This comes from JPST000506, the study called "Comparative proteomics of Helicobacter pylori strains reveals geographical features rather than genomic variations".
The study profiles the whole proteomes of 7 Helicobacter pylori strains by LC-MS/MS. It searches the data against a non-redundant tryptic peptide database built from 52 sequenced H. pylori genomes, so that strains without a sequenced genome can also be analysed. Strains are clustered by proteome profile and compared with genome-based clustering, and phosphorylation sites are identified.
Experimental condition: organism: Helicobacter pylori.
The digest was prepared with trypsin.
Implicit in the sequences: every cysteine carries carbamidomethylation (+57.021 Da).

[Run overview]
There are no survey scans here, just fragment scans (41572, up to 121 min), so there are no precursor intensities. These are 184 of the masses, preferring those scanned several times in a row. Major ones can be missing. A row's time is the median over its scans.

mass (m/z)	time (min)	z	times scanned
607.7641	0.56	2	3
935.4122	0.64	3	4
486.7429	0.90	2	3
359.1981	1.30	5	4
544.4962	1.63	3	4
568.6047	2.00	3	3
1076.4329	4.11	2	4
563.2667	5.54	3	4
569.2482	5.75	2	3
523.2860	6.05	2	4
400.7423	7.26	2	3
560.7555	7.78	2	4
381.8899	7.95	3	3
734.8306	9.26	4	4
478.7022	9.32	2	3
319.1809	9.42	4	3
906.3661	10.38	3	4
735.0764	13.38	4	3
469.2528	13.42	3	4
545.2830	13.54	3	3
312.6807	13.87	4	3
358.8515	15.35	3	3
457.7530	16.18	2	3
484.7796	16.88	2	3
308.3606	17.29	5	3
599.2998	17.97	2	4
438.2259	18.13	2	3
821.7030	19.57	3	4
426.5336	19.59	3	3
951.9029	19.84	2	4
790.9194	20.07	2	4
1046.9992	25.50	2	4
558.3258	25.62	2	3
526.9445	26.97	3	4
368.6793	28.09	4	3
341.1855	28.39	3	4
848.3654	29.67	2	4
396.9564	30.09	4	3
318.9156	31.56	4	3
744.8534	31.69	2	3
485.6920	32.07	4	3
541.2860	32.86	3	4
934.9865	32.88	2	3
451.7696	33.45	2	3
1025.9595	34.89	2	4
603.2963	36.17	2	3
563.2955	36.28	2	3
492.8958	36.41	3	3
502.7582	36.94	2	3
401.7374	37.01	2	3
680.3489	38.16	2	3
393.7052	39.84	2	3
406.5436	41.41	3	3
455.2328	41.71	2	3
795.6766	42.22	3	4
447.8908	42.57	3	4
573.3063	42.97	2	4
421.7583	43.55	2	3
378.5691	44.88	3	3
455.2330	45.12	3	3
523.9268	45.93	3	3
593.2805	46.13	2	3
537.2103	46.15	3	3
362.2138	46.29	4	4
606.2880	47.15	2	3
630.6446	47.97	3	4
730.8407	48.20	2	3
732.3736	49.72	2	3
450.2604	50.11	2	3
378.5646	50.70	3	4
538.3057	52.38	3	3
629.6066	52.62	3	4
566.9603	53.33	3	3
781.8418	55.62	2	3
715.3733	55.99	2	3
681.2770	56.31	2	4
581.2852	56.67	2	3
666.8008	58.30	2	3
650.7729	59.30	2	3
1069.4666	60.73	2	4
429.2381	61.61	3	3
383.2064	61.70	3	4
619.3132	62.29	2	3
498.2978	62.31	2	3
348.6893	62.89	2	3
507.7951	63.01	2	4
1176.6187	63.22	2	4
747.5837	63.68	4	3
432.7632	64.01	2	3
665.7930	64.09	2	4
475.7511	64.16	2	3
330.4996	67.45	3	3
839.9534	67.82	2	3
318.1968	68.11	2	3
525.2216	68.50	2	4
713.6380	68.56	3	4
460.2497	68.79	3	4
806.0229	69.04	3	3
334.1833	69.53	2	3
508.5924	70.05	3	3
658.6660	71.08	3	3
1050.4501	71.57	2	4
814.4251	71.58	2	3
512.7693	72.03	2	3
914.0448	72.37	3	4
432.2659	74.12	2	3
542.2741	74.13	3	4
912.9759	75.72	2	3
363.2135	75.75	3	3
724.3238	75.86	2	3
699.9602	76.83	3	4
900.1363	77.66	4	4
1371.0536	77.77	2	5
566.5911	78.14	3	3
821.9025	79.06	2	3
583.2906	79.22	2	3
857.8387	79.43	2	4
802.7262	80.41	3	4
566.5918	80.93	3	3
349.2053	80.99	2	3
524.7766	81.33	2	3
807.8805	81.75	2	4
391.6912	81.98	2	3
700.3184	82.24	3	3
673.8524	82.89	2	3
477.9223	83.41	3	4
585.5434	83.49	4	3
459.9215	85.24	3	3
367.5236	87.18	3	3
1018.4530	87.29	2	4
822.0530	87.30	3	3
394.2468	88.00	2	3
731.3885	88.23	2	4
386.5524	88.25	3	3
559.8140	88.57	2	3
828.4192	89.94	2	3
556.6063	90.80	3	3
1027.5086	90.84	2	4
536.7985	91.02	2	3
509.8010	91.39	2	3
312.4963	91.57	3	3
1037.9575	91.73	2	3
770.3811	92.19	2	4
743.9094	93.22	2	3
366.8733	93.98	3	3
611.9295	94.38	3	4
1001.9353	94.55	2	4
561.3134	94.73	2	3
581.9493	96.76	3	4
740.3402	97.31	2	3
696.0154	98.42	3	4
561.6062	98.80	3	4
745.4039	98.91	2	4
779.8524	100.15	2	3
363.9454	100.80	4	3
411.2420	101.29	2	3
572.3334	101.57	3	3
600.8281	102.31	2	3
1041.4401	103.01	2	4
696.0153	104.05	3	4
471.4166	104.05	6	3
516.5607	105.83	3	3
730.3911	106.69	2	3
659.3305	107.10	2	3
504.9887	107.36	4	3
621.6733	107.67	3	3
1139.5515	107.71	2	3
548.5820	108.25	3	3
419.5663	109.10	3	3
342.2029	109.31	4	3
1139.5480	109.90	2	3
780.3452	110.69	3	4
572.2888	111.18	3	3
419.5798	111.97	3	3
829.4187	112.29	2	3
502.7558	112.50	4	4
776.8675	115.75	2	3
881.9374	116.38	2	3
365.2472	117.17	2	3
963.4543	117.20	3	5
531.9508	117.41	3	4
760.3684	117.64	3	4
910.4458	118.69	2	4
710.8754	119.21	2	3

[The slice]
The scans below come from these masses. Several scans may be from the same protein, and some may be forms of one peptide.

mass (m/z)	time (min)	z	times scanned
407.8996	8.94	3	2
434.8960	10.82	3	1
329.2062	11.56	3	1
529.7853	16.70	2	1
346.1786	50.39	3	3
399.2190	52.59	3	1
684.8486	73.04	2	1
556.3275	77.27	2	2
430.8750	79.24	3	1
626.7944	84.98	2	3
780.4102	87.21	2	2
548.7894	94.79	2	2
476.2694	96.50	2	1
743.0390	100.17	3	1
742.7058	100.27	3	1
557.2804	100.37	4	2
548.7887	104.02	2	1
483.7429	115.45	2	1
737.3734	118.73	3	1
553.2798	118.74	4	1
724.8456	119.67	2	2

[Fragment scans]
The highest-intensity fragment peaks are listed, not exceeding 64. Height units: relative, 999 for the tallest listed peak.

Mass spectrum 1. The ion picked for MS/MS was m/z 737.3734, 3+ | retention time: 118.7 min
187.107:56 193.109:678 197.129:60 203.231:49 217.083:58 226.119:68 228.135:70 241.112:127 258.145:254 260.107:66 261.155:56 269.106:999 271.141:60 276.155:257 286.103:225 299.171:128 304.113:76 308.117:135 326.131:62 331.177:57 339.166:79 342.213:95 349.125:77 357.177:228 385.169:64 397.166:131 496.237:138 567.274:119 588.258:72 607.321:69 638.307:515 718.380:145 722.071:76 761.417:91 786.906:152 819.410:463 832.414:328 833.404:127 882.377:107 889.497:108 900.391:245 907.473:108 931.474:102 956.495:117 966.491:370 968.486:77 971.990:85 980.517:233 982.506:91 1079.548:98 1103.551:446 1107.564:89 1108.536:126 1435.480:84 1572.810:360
Interpretation: HMGAVAAPTASLHFSQNTLEK (very high, 99%)
Labelled peaks: int GAV 228.135, a(2) 241.112, y(2)-H2O 258.145, int MGA 260.107, b(2) 269.106, y(2) 276.155, int GAVA 299.171, b(3)-H2O 308.117, b(3) 326.131, int PTAS 357.177, b(4) 397.166, b(5) 496.237, b(6) 567.274, int PTASLH 607.321, b(7) 638.307, y(14)++ 786.906, y(7) 819.410, y(17)++ 907.473, y(8) 966.491, y(9) 1103.551, b(12) 1107.564, y(14) 1572.810

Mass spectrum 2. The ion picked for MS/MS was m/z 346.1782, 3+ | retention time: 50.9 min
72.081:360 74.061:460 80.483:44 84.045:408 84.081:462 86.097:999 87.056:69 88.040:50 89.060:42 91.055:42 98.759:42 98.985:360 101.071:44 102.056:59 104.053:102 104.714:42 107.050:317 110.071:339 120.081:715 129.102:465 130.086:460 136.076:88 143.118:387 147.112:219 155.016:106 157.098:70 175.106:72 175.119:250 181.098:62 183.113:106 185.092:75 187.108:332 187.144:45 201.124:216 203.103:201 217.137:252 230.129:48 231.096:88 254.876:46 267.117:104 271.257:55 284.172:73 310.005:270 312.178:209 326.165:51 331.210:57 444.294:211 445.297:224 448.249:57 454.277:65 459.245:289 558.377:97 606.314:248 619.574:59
Interpretation: TTEVFFHR (high, 95%)
Labelled peaks: imm(V) 72.081, a(1) 74.061, imm(E-H2O) 84.045, imm(E) 102.056, imm(H) 110.071, imm(F) 120.081, a(2) 175.106, y(1) 175.119, b(2)-H2O 185.092, b(2) 203.103, y(3)++ 230.129, y(2) 312.178, y(3) 459.245, y(4) 606.314

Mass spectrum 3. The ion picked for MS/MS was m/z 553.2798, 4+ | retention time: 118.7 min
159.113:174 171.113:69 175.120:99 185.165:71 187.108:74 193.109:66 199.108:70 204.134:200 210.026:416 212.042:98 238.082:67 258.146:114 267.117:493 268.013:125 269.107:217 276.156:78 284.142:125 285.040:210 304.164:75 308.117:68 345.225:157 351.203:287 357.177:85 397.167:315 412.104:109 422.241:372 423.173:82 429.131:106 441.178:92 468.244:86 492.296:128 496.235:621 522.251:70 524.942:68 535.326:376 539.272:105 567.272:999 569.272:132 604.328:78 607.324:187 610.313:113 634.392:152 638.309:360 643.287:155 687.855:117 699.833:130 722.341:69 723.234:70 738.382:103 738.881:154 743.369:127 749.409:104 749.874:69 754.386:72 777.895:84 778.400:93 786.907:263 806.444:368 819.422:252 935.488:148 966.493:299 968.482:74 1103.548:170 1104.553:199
Same neutral mass as scan 1, at another charge and at about the same time. Recurring here: scan 1's b(5), b(6), b(7), y(2), y(7), y(8), y(9) and y(14)++.
Interpretation: HMGAVAAPTASLHFSQNTLEK (very high, 99%)
Labelled peaks: y(2)-H2O 258.146, b(2) 269.107, y(2) 276.156, b(6)++ 284.142, b(3)-H2O 308.117, int PTAS 357.177, b(4) 397.167, b(5) 496.235, y(14)+++ 524.942, b(6) 567.272, y(5) 604.328, int PTASLH 607.324, a(7) 610.313, b(7) 638.309, y(12)++ 687.855, y(13)++ 738.382, y(13)++ M+1 738.881, y(14)-H2O++ 777.895, y(14)-NH3++ 778.400, y(14)++ 786.907, y(7) 819.422, y(8) 966.493, y(9) 1103.548, y(9) M+1 1104.553

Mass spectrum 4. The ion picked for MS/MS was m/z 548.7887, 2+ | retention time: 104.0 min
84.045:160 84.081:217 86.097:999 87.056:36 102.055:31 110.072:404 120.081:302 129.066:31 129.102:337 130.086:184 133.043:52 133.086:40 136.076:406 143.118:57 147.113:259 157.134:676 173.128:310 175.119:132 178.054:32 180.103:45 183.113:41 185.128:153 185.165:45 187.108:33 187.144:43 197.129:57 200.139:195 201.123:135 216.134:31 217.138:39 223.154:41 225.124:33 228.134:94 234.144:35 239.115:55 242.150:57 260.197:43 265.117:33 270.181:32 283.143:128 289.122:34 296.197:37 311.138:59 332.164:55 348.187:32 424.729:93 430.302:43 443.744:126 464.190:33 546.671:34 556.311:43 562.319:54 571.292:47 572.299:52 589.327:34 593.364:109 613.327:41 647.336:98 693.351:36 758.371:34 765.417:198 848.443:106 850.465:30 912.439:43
Interpretation: AIM(+15.99)GDYGLIK (very high, 99%)
Labelled peaks: imm(K-NH3) 84.081, imm(L/I) 86.097, y(1)-H2O 129.102, y(1)-NH3 130.086, imm(Y) 136.076, y(1) 147.113, a(2) 157.134, b(2) 185.128, y(2) 260.197, b(3) 332.164, y(4) 430.302, y(5) 593.364, y(7) 765.417

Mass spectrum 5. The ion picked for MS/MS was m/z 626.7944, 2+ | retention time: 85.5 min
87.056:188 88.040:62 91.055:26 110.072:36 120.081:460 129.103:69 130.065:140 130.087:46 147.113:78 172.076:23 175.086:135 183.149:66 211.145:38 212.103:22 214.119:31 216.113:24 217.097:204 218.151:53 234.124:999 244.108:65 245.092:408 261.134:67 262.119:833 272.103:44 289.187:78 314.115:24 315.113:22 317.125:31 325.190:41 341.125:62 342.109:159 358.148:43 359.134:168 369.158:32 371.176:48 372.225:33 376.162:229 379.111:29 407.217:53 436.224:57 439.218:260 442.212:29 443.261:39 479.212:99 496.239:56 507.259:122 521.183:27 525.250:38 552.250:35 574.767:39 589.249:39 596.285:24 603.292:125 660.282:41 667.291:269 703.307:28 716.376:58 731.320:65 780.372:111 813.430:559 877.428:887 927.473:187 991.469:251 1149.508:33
Interpretation: NFNPLCAM(+15.99)AAK (very high, 99%)
Labelled peaks: a(1) 87.056, imm(F) 120.081, y(1)-H2O 129.103, y(1)-NH3 130.087, y(1) 147.113, int PL-CO 183.149, int PL 211.145, int NP 212.103, y(2) 218.151, a(2) 234.124, b(2)-H2O 244.108, b(2)-NH3 245.092, b(2) 262.119, y(3) 289.187, int NPL 325.190, b(3)-H2O 358.148, b(3)-NH3 359.134, int PLC 371.176, y(4)-CH4SO 372.225, b(3) 376.162, int CAM(+15.99) 379.111, y(8)-CH4SO++ 407.217, y(4) 436.224, y(8)++ 439.218, int PLCA 442.212, y(5)-CH4SO 443.261, y(9)++ 496.239, y(5) 507.259, int PLCAM(+15.99) 589.249, y(6)-CH4SO 603.292, int PLCAM(+15.99)A 660.282, y(6) 667.291, y(7)-CH4SO 716.376, y(7) 780.372, y(8)-CH4SO 813.430, y(8) 877.428, y(9)-CH4SO 927.473, y(9) 991.469

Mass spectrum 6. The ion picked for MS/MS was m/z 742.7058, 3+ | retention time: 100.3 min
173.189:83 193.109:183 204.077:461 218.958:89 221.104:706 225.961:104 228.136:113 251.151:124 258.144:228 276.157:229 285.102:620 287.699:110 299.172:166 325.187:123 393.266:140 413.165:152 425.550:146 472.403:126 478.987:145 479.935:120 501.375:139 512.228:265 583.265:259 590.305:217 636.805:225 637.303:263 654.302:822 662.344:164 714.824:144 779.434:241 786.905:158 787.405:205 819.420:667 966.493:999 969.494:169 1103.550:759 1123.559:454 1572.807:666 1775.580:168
Relative to scan 1, this peptide measures about 16.00 Da heavier. The peaks in common include scan 1's y(2), y(7), y(8), y(9), y(14) and y(14)++. Shifted by that mass: scan 1's b(2) to 285.102, b(4) to 413.165, b(5) to 512.228, b(6) to 583.265, b(7) to 654.302.
Interpretation: HM(+15.99)GAVAAPTASLHFSQNTLEK (high, 90%)
Labelled peaks: b(2)-CH4SO 221.104, int GAV 228.136, int LH 251.151, y(2)-H2O 258.144, y(2) 276.157, b(2) 285.102, int GAVA 299.172, b(4) 413.165, b(5) 512.228, b(6) 583.265, b(7)-CH4SO 590.305, b(7) 654.302, y(14)++ 786.905, y(14)++ M+1 787.405, y(7) 819.420, y(8) 966.493, y(9) 1103.550, b(12) 1123.559, y(14) 1572.807

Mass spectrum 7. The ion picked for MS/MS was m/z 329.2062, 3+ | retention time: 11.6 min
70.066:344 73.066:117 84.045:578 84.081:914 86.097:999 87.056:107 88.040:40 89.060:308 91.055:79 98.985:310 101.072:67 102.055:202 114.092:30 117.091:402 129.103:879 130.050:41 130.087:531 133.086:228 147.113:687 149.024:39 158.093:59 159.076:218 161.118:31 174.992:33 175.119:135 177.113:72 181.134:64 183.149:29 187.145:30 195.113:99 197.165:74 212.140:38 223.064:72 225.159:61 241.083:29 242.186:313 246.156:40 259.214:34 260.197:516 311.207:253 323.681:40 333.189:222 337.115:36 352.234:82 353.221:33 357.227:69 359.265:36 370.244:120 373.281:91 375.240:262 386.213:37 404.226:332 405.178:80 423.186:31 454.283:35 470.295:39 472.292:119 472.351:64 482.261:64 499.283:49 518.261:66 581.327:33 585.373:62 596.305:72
Interpretation: KLQENLLK (very high, 99%)
Labelled peaks: imm(E-H2O) 84.045, imm(K-NH3) 84.081, imm(L/I) 86.097, imm(N) 87.056, imm(Q) 101.072, imm(E) 102.055, y(1)-H2O 129.103, y(1)-NH3 130.087, y(1) 147.113, b(3)-NH3++ 177.113, y(3)++ 187.145, b(2)-NH3 225.159, b(2) 242.186, y(2) 260.197, b(3)-H2O 352.234, b(3)-NH3 353.221, b(3) 370.244, y(3) 373.281, y(4)-NH3 470.295, b(4)-NH3 482.261, b(4) 499.283, b(5)-NH3 596.305
Likely interfering peptide: KFVPLASAR, charge 3, m/z 330.20; its peaks: y(1) 175.119, y(2) 246.156, y(3) 333.189, b(3) 375.240, y(4) 404.226, b(4) 472.292, b(5) 585.373

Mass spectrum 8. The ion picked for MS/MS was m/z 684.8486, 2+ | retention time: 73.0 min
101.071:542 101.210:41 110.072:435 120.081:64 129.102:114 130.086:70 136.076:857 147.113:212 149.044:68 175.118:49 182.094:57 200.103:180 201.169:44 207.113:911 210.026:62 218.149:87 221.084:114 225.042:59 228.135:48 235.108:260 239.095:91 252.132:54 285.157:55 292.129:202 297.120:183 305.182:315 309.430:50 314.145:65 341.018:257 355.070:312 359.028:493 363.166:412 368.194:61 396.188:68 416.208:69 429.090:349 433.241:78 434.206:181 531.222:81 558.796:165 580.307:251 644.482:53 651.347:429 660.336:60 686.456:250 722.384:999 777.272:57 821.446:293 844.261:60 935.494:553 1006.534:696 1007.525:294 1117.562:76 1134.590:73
Interpretation: AYQANVAAFQSAK (very high, 99%)
Labelled peaks: imm(Q) 101.071, imm(F) 120.081, y(1)-H2O 129.102, y(1)-NH3 130.086, imm(Y) 136.076, y(1) 147.113, int QA 200.103, a(2) 207.113, y(2) 218.149, b(2) 235.108, int ANV 285.157, int YQ 292.129, y(3) 305.182, int QAN 314.145, b(3) 363.166, y(4) 433.241, b(4) 434.206, b(5)-NH3 531.222, y(11)-H2O++ 558.796, y(5) 580.307, y(6) 651.347, y(7) 722.384, y(8) 821.446, y(9) 935.494, y(10) 1006.534, y(11)-NH3 1117.562, y(11) 1134.590

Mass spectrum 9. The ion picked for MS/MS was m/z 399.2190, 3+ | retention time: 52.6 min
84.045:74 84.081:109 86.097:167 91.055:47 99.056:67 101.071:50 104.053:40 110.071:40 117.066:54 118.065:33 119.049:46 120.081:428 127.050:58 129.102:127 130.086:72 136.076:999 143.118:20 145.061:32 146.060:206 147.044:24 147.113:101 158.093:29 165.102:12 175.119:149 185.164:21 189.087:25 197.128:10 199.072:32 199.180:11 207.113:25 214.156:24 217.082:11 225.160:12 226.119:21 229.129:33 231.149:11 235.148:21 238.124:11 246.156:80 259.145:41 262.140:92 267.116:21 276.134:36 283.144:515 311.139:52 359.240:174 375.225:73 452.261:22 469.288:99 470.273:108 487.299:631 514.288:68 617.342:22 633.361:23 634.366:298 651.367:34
Interpretation: KDLIM(+15.99)GFIDK (very low, 30%)
Labelled peaks: imm(K-NH3) 84.081, imm(L/I) 86.097, imm(M) 104.053, imm(F) 120.081, y(1)-H2O 129.102, y(1)-NH3 130.086, y(1) 147.113, b(2)-H2O 226.119, y(2) 262.140, y(3) 375.225, b(5) 617.342

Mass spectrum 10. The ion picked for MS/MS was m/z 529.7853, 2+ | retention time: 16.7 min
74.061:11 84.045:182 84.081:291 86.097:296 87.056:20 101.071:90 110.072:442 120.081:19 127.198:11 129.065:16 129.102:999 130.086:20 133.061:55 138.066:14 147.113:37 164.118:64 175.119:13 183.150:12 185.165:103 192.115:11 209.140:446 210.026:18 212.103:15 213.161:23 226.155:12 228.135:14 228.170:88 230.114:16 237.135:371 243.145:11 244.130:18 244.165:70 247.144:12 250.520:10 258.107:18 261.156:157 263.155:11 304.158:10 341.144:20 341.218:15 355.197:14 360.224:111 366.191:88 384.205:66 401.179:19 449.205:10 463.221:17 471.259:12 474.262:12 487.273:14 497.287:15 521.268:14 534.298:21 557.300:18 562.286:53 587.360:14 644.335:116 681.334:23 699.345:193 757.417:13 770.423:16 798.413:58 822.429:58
Interpretation: HVFLSDVKN (very high, 99%)
Labelled peaks: imm(K-NH3) 84.081, imm(L/I) 86.097, imm(N) 87.056, imm(H) 110.072, imm(F) 120.081, y(1) 133.061, a(2) 209.140, int VK 228.170, b(2) 237.135, y(2)-H2O 243.145, y(2)-NH3 244.130, int VF 247.144, y(2) 261.156, y(3) 360.224, b(3)-H2O 366.191, b(3) 384.205, int FLSD 463.221, b(4) 497.287, p-NH3++ 521.268, y(5) 562.286, b(6)-H2O 681.334, b(6) 699.345, a(7) 770.423, b(7) 798.413, y(7) 822.429
Likely interfering peptide: IVQETQQLSANQPK, charge 3, m/z 528.62; its peaks: y(1) 147.113, b(2) 213.161, y(2) 244.165, b(3) 341.218, y(5) 557.300, y(6) 644.335, y(7) 757.417

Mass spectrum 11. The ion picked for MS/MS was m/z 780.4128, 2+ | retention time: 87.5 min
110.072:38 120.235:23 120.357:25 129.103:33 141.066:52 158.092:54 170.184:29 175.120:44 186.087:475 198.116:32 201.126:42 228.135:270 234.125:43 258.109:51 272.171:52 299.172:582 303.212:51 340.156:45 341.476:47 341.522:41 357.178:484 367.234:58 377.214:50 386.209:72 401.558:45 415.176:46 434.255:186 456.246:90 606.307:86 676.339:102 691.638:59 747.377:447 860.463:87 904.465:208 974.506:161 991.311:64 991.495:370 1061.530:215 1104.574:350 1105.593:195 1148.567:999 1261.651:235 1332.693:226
Interpretation: ANLISSNIANANTTR (very high, 99%)
Labelled peaks: a(2) 158.092, y(1) 175.120, b(2) 186.087, int IS 201.126, int NL 228.135, b(3) 299.172, y(3) 377.214, y(6) 676.339, y(7) 747.377, y(8) 860.463, y(9) 974.506, y(10) 1061.530, y(11) 1148.567, y(12) 1261.651

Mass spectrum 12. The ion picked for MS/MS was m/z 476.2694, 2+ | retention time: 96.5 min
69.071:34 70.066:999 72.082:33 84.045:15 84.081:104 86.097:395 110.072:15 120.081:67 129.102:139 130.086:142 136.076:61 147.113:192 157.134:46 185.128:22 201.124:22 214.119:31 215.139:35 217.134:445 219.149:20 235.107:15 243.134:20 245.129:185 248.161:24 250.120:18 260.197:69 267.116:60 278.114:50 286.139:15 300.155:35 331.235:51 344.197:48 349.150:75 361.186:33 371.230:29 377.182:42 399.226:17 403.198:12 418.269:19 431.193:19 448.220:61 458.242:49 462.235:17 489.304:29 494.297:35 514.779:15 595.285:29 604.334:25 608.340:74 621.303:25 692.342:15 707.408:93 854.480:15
Interpretation: PFVNYAIK (very high, 99%)
Labelled peaks: imm(P) 70.066, imm(V) 72.082, imm(K-NH3) 84.081, imm(L/I) 86.097, imm(F) 120.081, y(1)-H2O 129.102, y(1)-NH3 130.086, imm(Y) 136.076, y(1) 147.113, int AI-CO 157.134, int AI 185.128, int VN 214.119, a(2) 217.134, int YA 235.107, b(2) 245.129, int NY-CO 250.120, y(2) 260.197, int NY 278.114, y(3) 331.235, b(3) 344.197, int NYA 349.150, int FVN 361.186, int VNY 377.182, int VNYA 448.220, b(4) 458.242, int NYAI 462.235, y(4) 494.297, y(5) 608.340, b(5) 621.303, b(6) 692.342, y(6) 707.408, y(7) 854.480

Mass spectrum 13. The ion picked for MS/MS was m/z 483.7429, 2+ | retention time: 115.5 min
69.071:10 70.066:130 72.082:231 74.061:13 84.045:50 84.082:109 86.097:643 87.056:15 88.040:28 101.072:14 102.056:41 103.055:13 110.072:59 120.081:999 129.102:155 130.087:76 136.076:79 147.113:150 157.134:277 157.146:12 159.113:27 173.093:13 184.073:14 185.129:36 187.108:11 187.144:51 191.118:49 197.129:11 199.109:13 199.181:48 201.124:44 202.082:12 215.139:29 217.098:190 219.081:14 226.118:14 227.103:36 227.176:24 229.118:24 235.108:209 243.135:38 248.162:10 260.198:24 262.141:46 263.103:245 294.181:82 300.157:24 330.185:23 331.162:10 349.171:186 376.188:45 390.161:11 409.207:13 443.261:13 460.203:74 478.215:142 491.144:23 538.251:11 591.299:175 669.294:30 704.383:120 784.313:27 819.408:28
Interpretation: FDLLESDK (very high, 99%)
Labelled peaks: imm(E-H2O) 84.045, imm(K-NH3) 84.082, imm(L/I) 86.097, imm(D) 88.040, imm(E) 102.056, imm(F) 120.081, y(1)-H2O 129.102, y(1)-NH3 130.087, y(1) 147.113, int LL-CO 199.181, int DL-CO 201.124, int LE-CO 215.139, int LL 227.176, int DL 229.118, a(2) 235.108, int LE 243.135, y(2) 262.141, b(2) 263.103, y(3)-H2O 331.162, y(3) 349.171, b(3) 376.188, y(4)-H2O 460.203, y(4) 478.215, y(5) 591.299, y(6) 704.383, y(7) 819.408

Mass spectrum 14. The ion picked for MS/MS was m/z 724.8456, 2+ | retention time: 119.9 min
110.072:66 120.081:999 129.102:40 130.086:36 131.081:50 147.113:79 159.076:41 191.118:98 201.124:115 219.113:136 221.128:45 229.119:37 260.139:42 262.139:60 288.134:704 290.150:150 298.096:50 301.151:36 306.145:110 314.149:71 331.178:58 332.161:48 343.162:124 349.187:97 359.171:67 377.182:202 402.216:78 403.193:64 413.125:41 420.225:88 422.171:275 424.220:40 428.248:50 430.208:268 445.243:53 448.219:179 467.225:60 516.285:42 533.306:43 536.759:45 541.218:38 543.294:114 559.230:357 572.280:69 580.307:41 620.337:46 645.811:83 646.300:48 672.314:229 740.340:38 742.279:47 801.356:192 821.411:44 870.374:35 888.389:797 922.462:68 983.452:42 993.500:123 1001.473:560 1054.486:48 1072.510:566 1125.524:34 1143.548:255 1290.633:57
Interpretation: GTFAALSELHCDK (very high, 99%)
Labelled peaks: imm(H) 110.072, imm(F) 120.081, y(1)-H2O 129.102, y(1)-NH3 130.086, a(2) 131.081, y(1) 147.113, b(2) 159.076, int FA-CO 191.118, int LS 201.124, int FA 219.113, y(2) 262.139, b(3)-H2O 288.134, int FAA 290.150, int HC 298.096, b(3) 306.145, a(4) 349.187, b(4)-H2O 359.171, b(4) 377.182, int HCD 413.125, a(5) 420.225, y(3) 422.171, b(5)-H2O 430.208, b(5) 448.219, int SELH 467.225, y(9)++ 536.759, y(4)-H2O 541.218, b(6)-H2O 543.294, y(4) 559.230, y(10)++ 572.280, y(11)++ 645.811, y(5) 672.314, y(6) 801.356, y(7)-H2O 870.374, y(7) 888.389, y(8) 1001.473, y(9) 1072.510, y(10) 1143.548
Likely interfering peptide: DLGGIATNSPVNYK, charge 2, m/z 724.87; its peaks: b(2) 229.119, b(4) 343.162, y(3) 424.220, y(5) 620.337, y(7) 821.411, y(8) 922.462, y(9) 993.500

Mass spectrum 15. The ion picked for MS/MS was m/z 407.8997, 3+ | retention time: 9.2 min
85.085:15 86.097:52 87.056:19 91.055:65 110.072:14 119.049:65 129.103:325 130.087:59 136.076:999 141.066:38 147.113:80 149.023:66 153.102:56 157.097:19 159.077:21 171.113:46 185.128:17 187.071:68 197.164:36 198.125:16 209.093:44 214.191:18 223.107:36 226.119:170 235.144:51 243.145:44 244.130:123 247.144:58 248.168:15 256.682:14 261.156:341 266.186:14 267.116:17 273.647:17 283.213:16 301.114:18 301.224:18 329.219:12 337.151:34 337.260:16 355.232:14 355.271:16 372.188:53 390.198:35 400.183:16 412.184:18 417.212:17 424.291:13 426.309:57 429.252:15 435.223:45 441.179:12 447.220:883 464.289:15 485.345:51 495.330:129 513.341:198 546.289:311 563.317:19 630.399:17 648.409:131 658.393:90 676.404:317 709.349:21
Interpretation: KIIASYVGENK (very high, 99%)
Labelled peaks: imm(L/I) 86.097, imm(N) 87.056, y(1)-H2O 129.103, y(1)-NH3 130.087, imm(Y) 136.076, int AS-H2O 141.066, y(1) 147.113, int VG 157.097, int AS 159.077, int IA 185.128, int GE 187.071, a(2) 214.191, y(2)-H2O 243.145, y(2)-NH3 244.130, b(5)-H2O++ 248.168, y(2) 261.156, y(5)++ 273.647, int GEN 301.114, b(3)-H2O 337.260, b(3) 355.271, y(3)-H2O 372.188, y(3) 390.198, int VGEN 400.183, b(4) 426.309, int IASY 435.223, y(4) 447.220, a(5) 485.345, b(5)-H2O 495.330, b(5) 513.341, y(5) 546.289, a(6) 648.409, b(6)-H2O 658.393, b(6) 676.404, y(6) 709.349

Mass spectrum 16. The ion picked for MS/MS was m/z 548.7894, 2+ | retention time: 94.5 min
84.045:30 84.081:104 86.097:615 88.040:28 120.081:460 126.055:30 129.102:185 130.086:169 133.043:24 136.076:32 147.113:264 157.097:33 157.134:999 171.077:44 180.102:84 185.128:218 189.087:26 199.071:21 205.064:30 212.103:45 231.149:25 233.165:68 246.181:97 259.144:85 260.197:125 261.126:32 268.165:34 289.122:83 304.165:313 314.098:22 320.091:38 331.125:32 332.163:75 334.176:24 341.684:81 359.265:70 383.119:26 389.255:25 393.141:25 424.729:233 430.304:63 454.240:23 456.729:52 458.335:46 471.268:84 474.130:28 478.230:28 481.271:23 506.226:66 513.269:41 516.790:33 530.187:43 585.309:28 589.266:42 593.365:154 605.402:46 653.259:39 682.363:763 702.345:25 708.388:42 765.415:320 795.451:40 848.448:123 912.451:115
The same precursor as scan 4, but 9 min earlier. Recurring here: scan 4's b(2), b(3), y(1), y(2), y(4), y(5) and y(7).
Interpretation: AIM(+15.99)GDYGLIK (very high, 99%)
Labelled peaks: imm(K-NH3) 84.081, imm(L/I) 86.097, imm(D) 88.040, y(1)-H2O 129.102, y(1)-NH3 130.086, imm(Y) 136.076, y(1) 147.113, a(2) 157.134, b(2) 185.128, int M(+15.99)G 205.064, y(2) 260.197, int IM(+15.99) 261.126, b(3)-CH4SO 268.165, a(3) 304.165, int M(+15.99)GD 320.091, b(3) 332.163, int YGL 334.176, int GDYG 393.141, y(8)-CH4SO++ 424.729, y(4) 430.304, y(8)++ 456.729, y(9)-CH4SO++ 481.271, y(9)++ 513.269, p-CH4SO++ 516.790, y(5) 593.365, y(6) 708.388, y(7) 765.415, y(8)-CH4SO 848.448, y(8) 912.451

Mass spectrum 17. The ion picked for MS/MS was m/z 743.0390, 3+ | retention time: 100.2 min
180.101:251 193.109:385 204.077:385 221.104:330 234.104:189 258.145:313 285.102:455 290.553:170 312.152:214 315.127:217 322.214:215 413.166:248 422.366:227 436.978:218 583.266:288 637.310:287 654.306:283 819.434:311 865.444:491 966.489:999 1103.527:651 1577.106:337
Interpretation: HM(+15.99)GAVAAPTASLHFSQNTLEK as its M+1 isotope (high, 90%)
Labelled peaks: b(2)-CH4SO 221.104, y(2)-H2O 258.145, b(2) 285.102, b(4) 413.166, b(6) 583.266, b(7) 654.306, y(7) 819.434, y(8) 966.489, y(9) 1103.527

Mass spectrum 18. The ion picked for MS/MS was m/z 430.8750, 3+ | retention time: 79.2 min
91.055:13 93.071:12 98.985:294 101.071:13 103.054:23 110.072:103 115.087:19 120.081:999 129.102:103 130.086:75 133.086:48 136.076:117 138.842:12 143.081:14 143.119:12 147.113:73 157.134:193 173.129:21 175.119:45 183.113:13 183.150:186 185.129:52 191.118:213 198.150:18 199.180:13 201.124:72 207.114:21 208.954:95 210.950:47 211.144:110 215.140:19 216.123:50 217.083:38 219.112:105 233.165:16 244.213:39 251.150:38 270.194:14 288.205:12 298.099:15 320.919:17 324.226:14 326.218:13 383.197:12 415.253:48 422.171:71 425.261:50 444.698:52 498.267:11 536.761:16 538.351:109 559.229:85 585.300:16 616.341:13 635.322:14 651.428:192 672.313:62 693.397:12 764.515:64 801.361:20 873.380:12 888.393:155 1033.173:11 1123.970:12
Relative to scan 14, this peptide measures about 158.07 Da lighter. The peaks in common include scan 14's y(1), y(3), y(4), y(5), y(6), y(7) and y(9)++. Moved by the same mass: scan 14's b(4) to 219.112 (b(2) here).
Interpretation: FAALSELHCDK (very high, 99%)
Labelled peaks: imm(H) 110.072, int AA-CO 115.087, imm(F) 120.081, y(1)-H2O 129.102, y(1)-NH3 130.086, int AA 143.081, y(1) 147.113, int AL-CO 157.134, int LS-CO 173.129, int LS-H2O 183.113, int AL 185.129, a(2) 191.118, int LS 201.124, int SE 217.083, b(2) 219.112, int LH 251.150, int HC 298.099, y(3) 422.171, y(7)++ 444.698, y(9)++ 536.761, y(4) 559.229, y(5) 672.313, y(6) 801.361, y(7) 888.393

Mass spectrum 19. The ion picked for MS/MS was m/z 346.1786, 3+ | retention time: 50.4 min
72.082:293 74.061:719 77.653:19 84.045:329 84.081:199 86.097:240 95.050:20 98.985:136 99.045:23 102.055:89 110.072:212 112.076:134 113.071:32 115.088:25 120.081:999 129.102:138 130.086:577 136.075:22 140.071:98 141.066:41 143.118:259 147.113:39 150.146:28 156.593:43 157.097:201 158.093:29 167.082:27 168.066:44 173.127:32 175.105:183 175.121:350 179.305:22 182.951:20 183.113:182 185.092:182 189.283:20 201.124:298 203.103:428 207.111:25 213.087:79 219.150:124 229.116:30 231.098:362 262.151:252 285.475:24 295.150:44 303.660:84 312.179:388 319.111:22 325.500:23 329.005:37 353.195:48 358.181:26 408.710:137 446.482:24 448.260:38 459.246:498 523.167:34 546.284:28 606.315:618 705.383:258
Same precursor as scan 2. Recurring here: that scan's b(2), y(1), y(2), y(3) and y(4).
Interpretation: TTEVFFHR (very high, 99%)
Labelled peaks: imm(V) 72.082, a(1) 74.061, imm(E-H2O) 84.045, imm(E) 102.055, imm(H) 110.072, imm(F) 120.081, y(2)++ 156.593, y(1)-NH3 158.093, a(2) 175.105, y(1) 175.121, b(2)-H2O 185.092, int EV-CO 201.124, b(2) 203.103, int TE-H2O 213.087, int EV 229.116, int TE 231.098, y(2)-NH3 295.150, y(4)++ 303.660, y(2) 312.179, y(5)++ 353.195, y(6)-H2O++ 408.710, y(3) 459.246, y(4) 606.315, y(5) 705.383

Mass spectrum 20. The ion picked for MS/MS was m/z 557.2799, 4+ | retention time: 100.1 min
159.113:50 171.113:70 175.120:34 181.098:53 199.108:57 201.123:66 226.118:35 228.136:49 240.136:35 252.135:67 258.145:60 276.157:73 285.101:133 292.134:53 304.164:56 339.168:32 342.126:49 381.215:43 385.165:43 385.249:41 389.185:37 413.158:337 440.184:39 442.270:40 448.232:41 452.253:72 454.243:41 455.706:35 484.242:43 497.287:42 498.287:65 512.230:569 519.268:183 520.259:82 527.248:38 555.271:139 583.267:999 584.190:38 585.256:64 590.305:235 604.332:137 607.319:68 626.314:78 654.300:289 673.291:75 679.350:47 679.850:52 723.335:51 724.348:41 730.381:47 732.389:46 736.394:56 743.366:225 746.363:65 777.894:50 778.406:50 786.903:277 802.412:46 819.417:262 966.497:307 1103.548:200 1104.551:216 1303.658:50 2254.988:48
Same neutral mass as scan 6, at another charge and at about the same time. Recurring here: scan 6's b(5), b(6), b(7), y(2), y(7), y(8), y(9) and y(14)++.
Interpretation: HM(+15.99)GAVAAPTASLHFSQNTLEK (very high, 99%)
Labelled peaks: int AV 171.113, int PT-H2O 181.098, int PT 199.108, int SL 201.123, int GAV 228.136, int AAP 240.136, y(2)-H2O 258.145, y(2) 276.157, b(2) 285.101, b(6)++ 292.134, b(3) 342.126, a(4) 385.165, b(4) 413.158, b(5)-CH4SO 448.232, b(5) 512.230, b(6)-CH4SO 519.268, a(6) 555.271, b(6) 583.267, b(7)-CH4SO 590.305, y(5) 604.332, int PTASLH 607.319, b(7) 654.300, y(12)-NH3++ 679.350, y(12)-NH3++ M+1 679.850, y(6) 732.389, y(14)-H2O++ 777.894, y(14)-NH3++ 778.406, y(14)++ 786.903, y(7) 819.417, y(8) 966.497, y(9) 1103.548, y(9) M+1 1104.551, y(11) 1303.658

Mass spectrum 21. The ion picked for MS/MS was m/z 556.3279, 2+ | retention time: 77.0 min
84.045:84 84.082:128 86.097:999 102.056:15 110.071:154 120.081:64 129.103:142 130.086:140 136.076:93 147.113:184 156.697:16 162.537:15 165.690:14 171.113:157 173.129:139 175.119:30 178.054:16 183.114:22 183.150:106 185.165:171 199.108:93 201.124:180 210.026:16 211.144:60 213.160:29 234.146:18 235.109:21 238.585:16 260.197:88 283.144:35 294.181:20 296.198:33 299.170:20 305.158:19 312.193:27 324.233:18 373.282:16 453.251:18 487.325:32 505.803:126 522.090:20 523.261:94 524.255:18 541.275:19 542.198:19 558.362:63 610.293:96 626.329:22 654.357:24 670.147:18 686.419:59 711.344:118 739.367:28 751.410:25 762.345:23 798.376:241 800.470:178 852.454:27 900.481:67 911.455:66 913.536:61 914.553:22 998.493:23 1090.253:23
Interpretation: TPLNQANILK (very high, 99%)
Labelled peaks: imm(Q-NH3) 84.045, imm(K-NH3) 84.082, imm(L/I) 86.097, y(1)-H2O 129.103, y(1)-NH3 130.086, y(1) 147.113, a(2) 171.113, int PL-CO 183.150, b(2) 199.108, int PL 211.144, y(2) 260.197, b(3)-H2O 294.181, int ANI 299.170, b(3) 312.193, y(3) 373.282, y(4) 487.325, y(9)++ 505.803, y(5) 558.362, y(6) 686.419, b(7) 739.367, y(7) 800.470, b(8) 852.454, y(8) 913.536

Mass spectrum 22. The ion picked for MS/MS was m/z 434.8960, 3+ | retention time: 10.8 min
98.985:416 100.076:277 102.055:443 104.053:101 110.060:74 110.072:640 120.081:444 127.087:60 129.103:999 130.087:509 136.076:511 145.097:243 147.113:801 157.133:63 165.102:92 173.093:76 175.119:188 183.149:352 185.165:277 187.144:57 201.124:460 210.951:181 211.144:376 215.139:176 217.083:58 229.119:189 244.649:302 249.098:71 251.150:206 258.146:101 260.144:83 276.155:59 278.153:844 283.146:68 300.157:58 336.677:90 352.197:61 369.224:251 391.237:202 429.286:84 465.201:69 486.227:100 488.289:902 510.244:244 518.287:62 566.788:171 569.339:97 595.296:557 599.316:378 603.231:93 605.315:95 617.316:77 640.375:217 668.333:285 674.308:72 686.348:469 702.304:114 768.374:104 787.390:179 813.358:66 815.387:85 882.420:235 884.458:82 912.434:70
Interpretation: IVRDDSEPLMK (very high, 99%)
Labelled peaks: imm(E) 102.055, imm(M) 104.053, y(1)-H2O 129.103, y(1)-NH3 130.087, y(1) 147.113, a(2) 185.165, y(4)++ 244.649, y(2)-H2O 260.144, y(2) 278.153, b(5)++ 300.157, y(3) 391.237, int VRDD 486.227, y(4) 488.289, y(10)++ 595.296, b(5) 599.316, b(6)-H2O 668.333, b(6) 686.348, a(7) 787.390, b(7) 815.387, b(8) 912.434

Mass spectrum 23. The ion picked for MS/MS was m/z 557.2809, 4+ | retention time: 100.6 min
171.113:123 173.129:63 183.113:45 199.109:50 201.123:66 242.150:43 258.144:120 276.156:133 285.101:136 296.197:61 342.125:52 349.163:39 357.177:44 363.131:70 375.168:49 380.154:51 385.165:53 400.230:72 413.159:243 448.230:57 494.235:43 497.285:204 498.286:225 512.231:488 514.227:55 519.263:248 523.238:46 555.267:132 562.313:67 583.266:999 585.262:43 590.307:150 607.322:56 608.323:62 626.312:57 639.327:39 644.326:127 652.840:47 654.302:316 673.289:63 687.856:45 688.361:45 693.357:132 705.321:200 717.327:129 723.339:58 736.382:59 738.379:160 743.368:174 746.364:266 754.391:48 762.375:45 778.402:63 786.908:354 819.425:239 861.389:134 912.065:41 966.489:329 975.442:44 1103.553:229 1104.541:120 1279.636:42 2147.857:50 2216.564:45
The same neutral mass as scan 6, at another charge and at about the same time. Recurring here: scan 6's b(5), b(6), b(7), y(2), y(7), y(8), y(9) and y(14)++.
Interpretation: HM(+15.99)GAVAAPTASLHFSQNTLEK (very high, 99%)
Labelled peaks: int AV 171.113, int SL-CO 173.129, int SL-H2O 183.113, int PT 199.109, int SL 201.123, int AVA 242.150, y(2)-H2O 258.144, y(2) 276.156, b(2) 285.101, b(3) 342.125, b(4)-CH4SO 349.163, int PTAS 357.177, int M(+15.99)GAV 375.168, a(4) 385.165, b(4) 413.159, b(5)-CH4SO 448.230, b(5) 512.231, b(6) 583.266, b(7)-CH4SO 590.307, int PTASLH 607.322, a(7) 626.312, b(7) 654.302, y(12)++ 687.856, y(12)++ M+1 688.361, y(13)++ 738.379, y(14)-NH3++ 778.402, y(14)++ 786.908, y(7) 819.425, y(8) 966.489, y(9) 1103.553

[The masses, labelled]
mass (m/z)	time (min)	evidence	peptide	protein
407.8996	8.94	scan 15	KIIASYVGENK	scoA
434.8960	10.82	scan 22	IVRDDSEPLMK	Flagellar basal-body rod protein FlgC (A0A1A9HGK8)
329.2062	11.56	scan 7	KLQENLLK	Uncharacterized protein (A0AAE7PL78)
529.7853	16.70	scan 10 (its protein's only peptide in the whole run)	HVFLSDVKN	Rod shape-determining protein MreC (A0A2T6VFC6) (rests on one peptide)
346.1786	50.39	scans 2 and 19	TTEVFFHR	queA
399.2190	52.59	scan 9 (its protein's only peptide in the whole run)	KDLIM(+15.99)GFIDK (only a guess)	Type I restriction enzyme endonuclease subunit (A0ABD6HH40), if the peptide is right (rests on one peptide)
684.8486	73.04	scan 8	AYQANVAAFQSAK	Flagellar basal-body rod protein FlgC (A0A1A9HGK8)
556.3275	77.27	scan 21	TPLNQANILK	queA
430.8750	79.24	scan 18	FAALSELHCDK	HBB of Bos taurus (or a close relative), a contaminant
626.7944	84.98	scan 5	NFNPLCAM(+15.99)AAK	scoA
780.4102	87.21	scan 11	ANLISSNIANANTTR	Flagellar basal-body rod protein FlgC (A0A1A9HGK8)
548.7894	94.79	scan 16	AIM(+15.99)GDYGLIK	a variant or close relative of scoA
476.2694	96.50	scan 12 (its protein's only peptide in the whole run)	PFVNYAIK	queF (rests on one peptide)
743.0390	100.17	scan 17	HM(+15.99)GAVAAPTASLHFSQNTLEK as its M+1 isotope	queA
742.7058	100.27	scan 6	HM(+15.99)GAVAAPTASLHFSQNTLEK	queA
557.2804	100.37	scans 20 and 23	HM(+15.99)GAVAAPTASLHFSQNTLEK	queA
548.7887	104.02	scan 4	AIM(+15.99)GDYGLIK	a variant or close relative of scoA
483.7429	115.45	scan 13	FDLLESDK	Uncharacterized protein (A0AAE7PL78)
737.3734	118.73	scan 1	HMGAVAAPTASLHFSQNTLEK	queA
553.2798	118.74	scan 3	HMGAVAAPTASLHFSQNTLEK	queA
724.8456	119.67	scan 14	GTFAALSELHCDK	HBB of Bos taurus (or a close relative), a contaminant

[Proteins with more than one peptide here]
- Scans 1, 2, 3, 6, 17, 19, 20, 21 and 23: 3 peptides of S-adenosylmethionine:tRNA ribosyltransferase-isomerase (queA, A0AAE7PIL4). These scans cover residues 83-90, 139-148 and 181-201 of its 345 residues.
- Scans 4, 5, 15 and 16: 3 peptides of Succinyl-CoA:3-ketoacid coenzyme A transferase subunit A (scoA, Q9ZLE3) or of its close relatives.
- Scans 7 and 13: 2 peptides of Uncharacterized protein (HG562_00700, A0AAE7PL78). These scans cover residues 95-102 and 159-166 of its 193 residues.
- Scans 8, 11 and 22: 3 peptides of Flagellar basal-body rod protein FlgC (AA977_07360, A0A1A9HGK8). These scans cover residues 20-34, 93-103 and 137-149 of its 161 residues.
- Scans 14 and 18: 2 peptides of Hemoglobin subunit beta (HBB, P02070, Bos taurus), a common contaminant. These scans cover residues 82-94 of its 145 residues.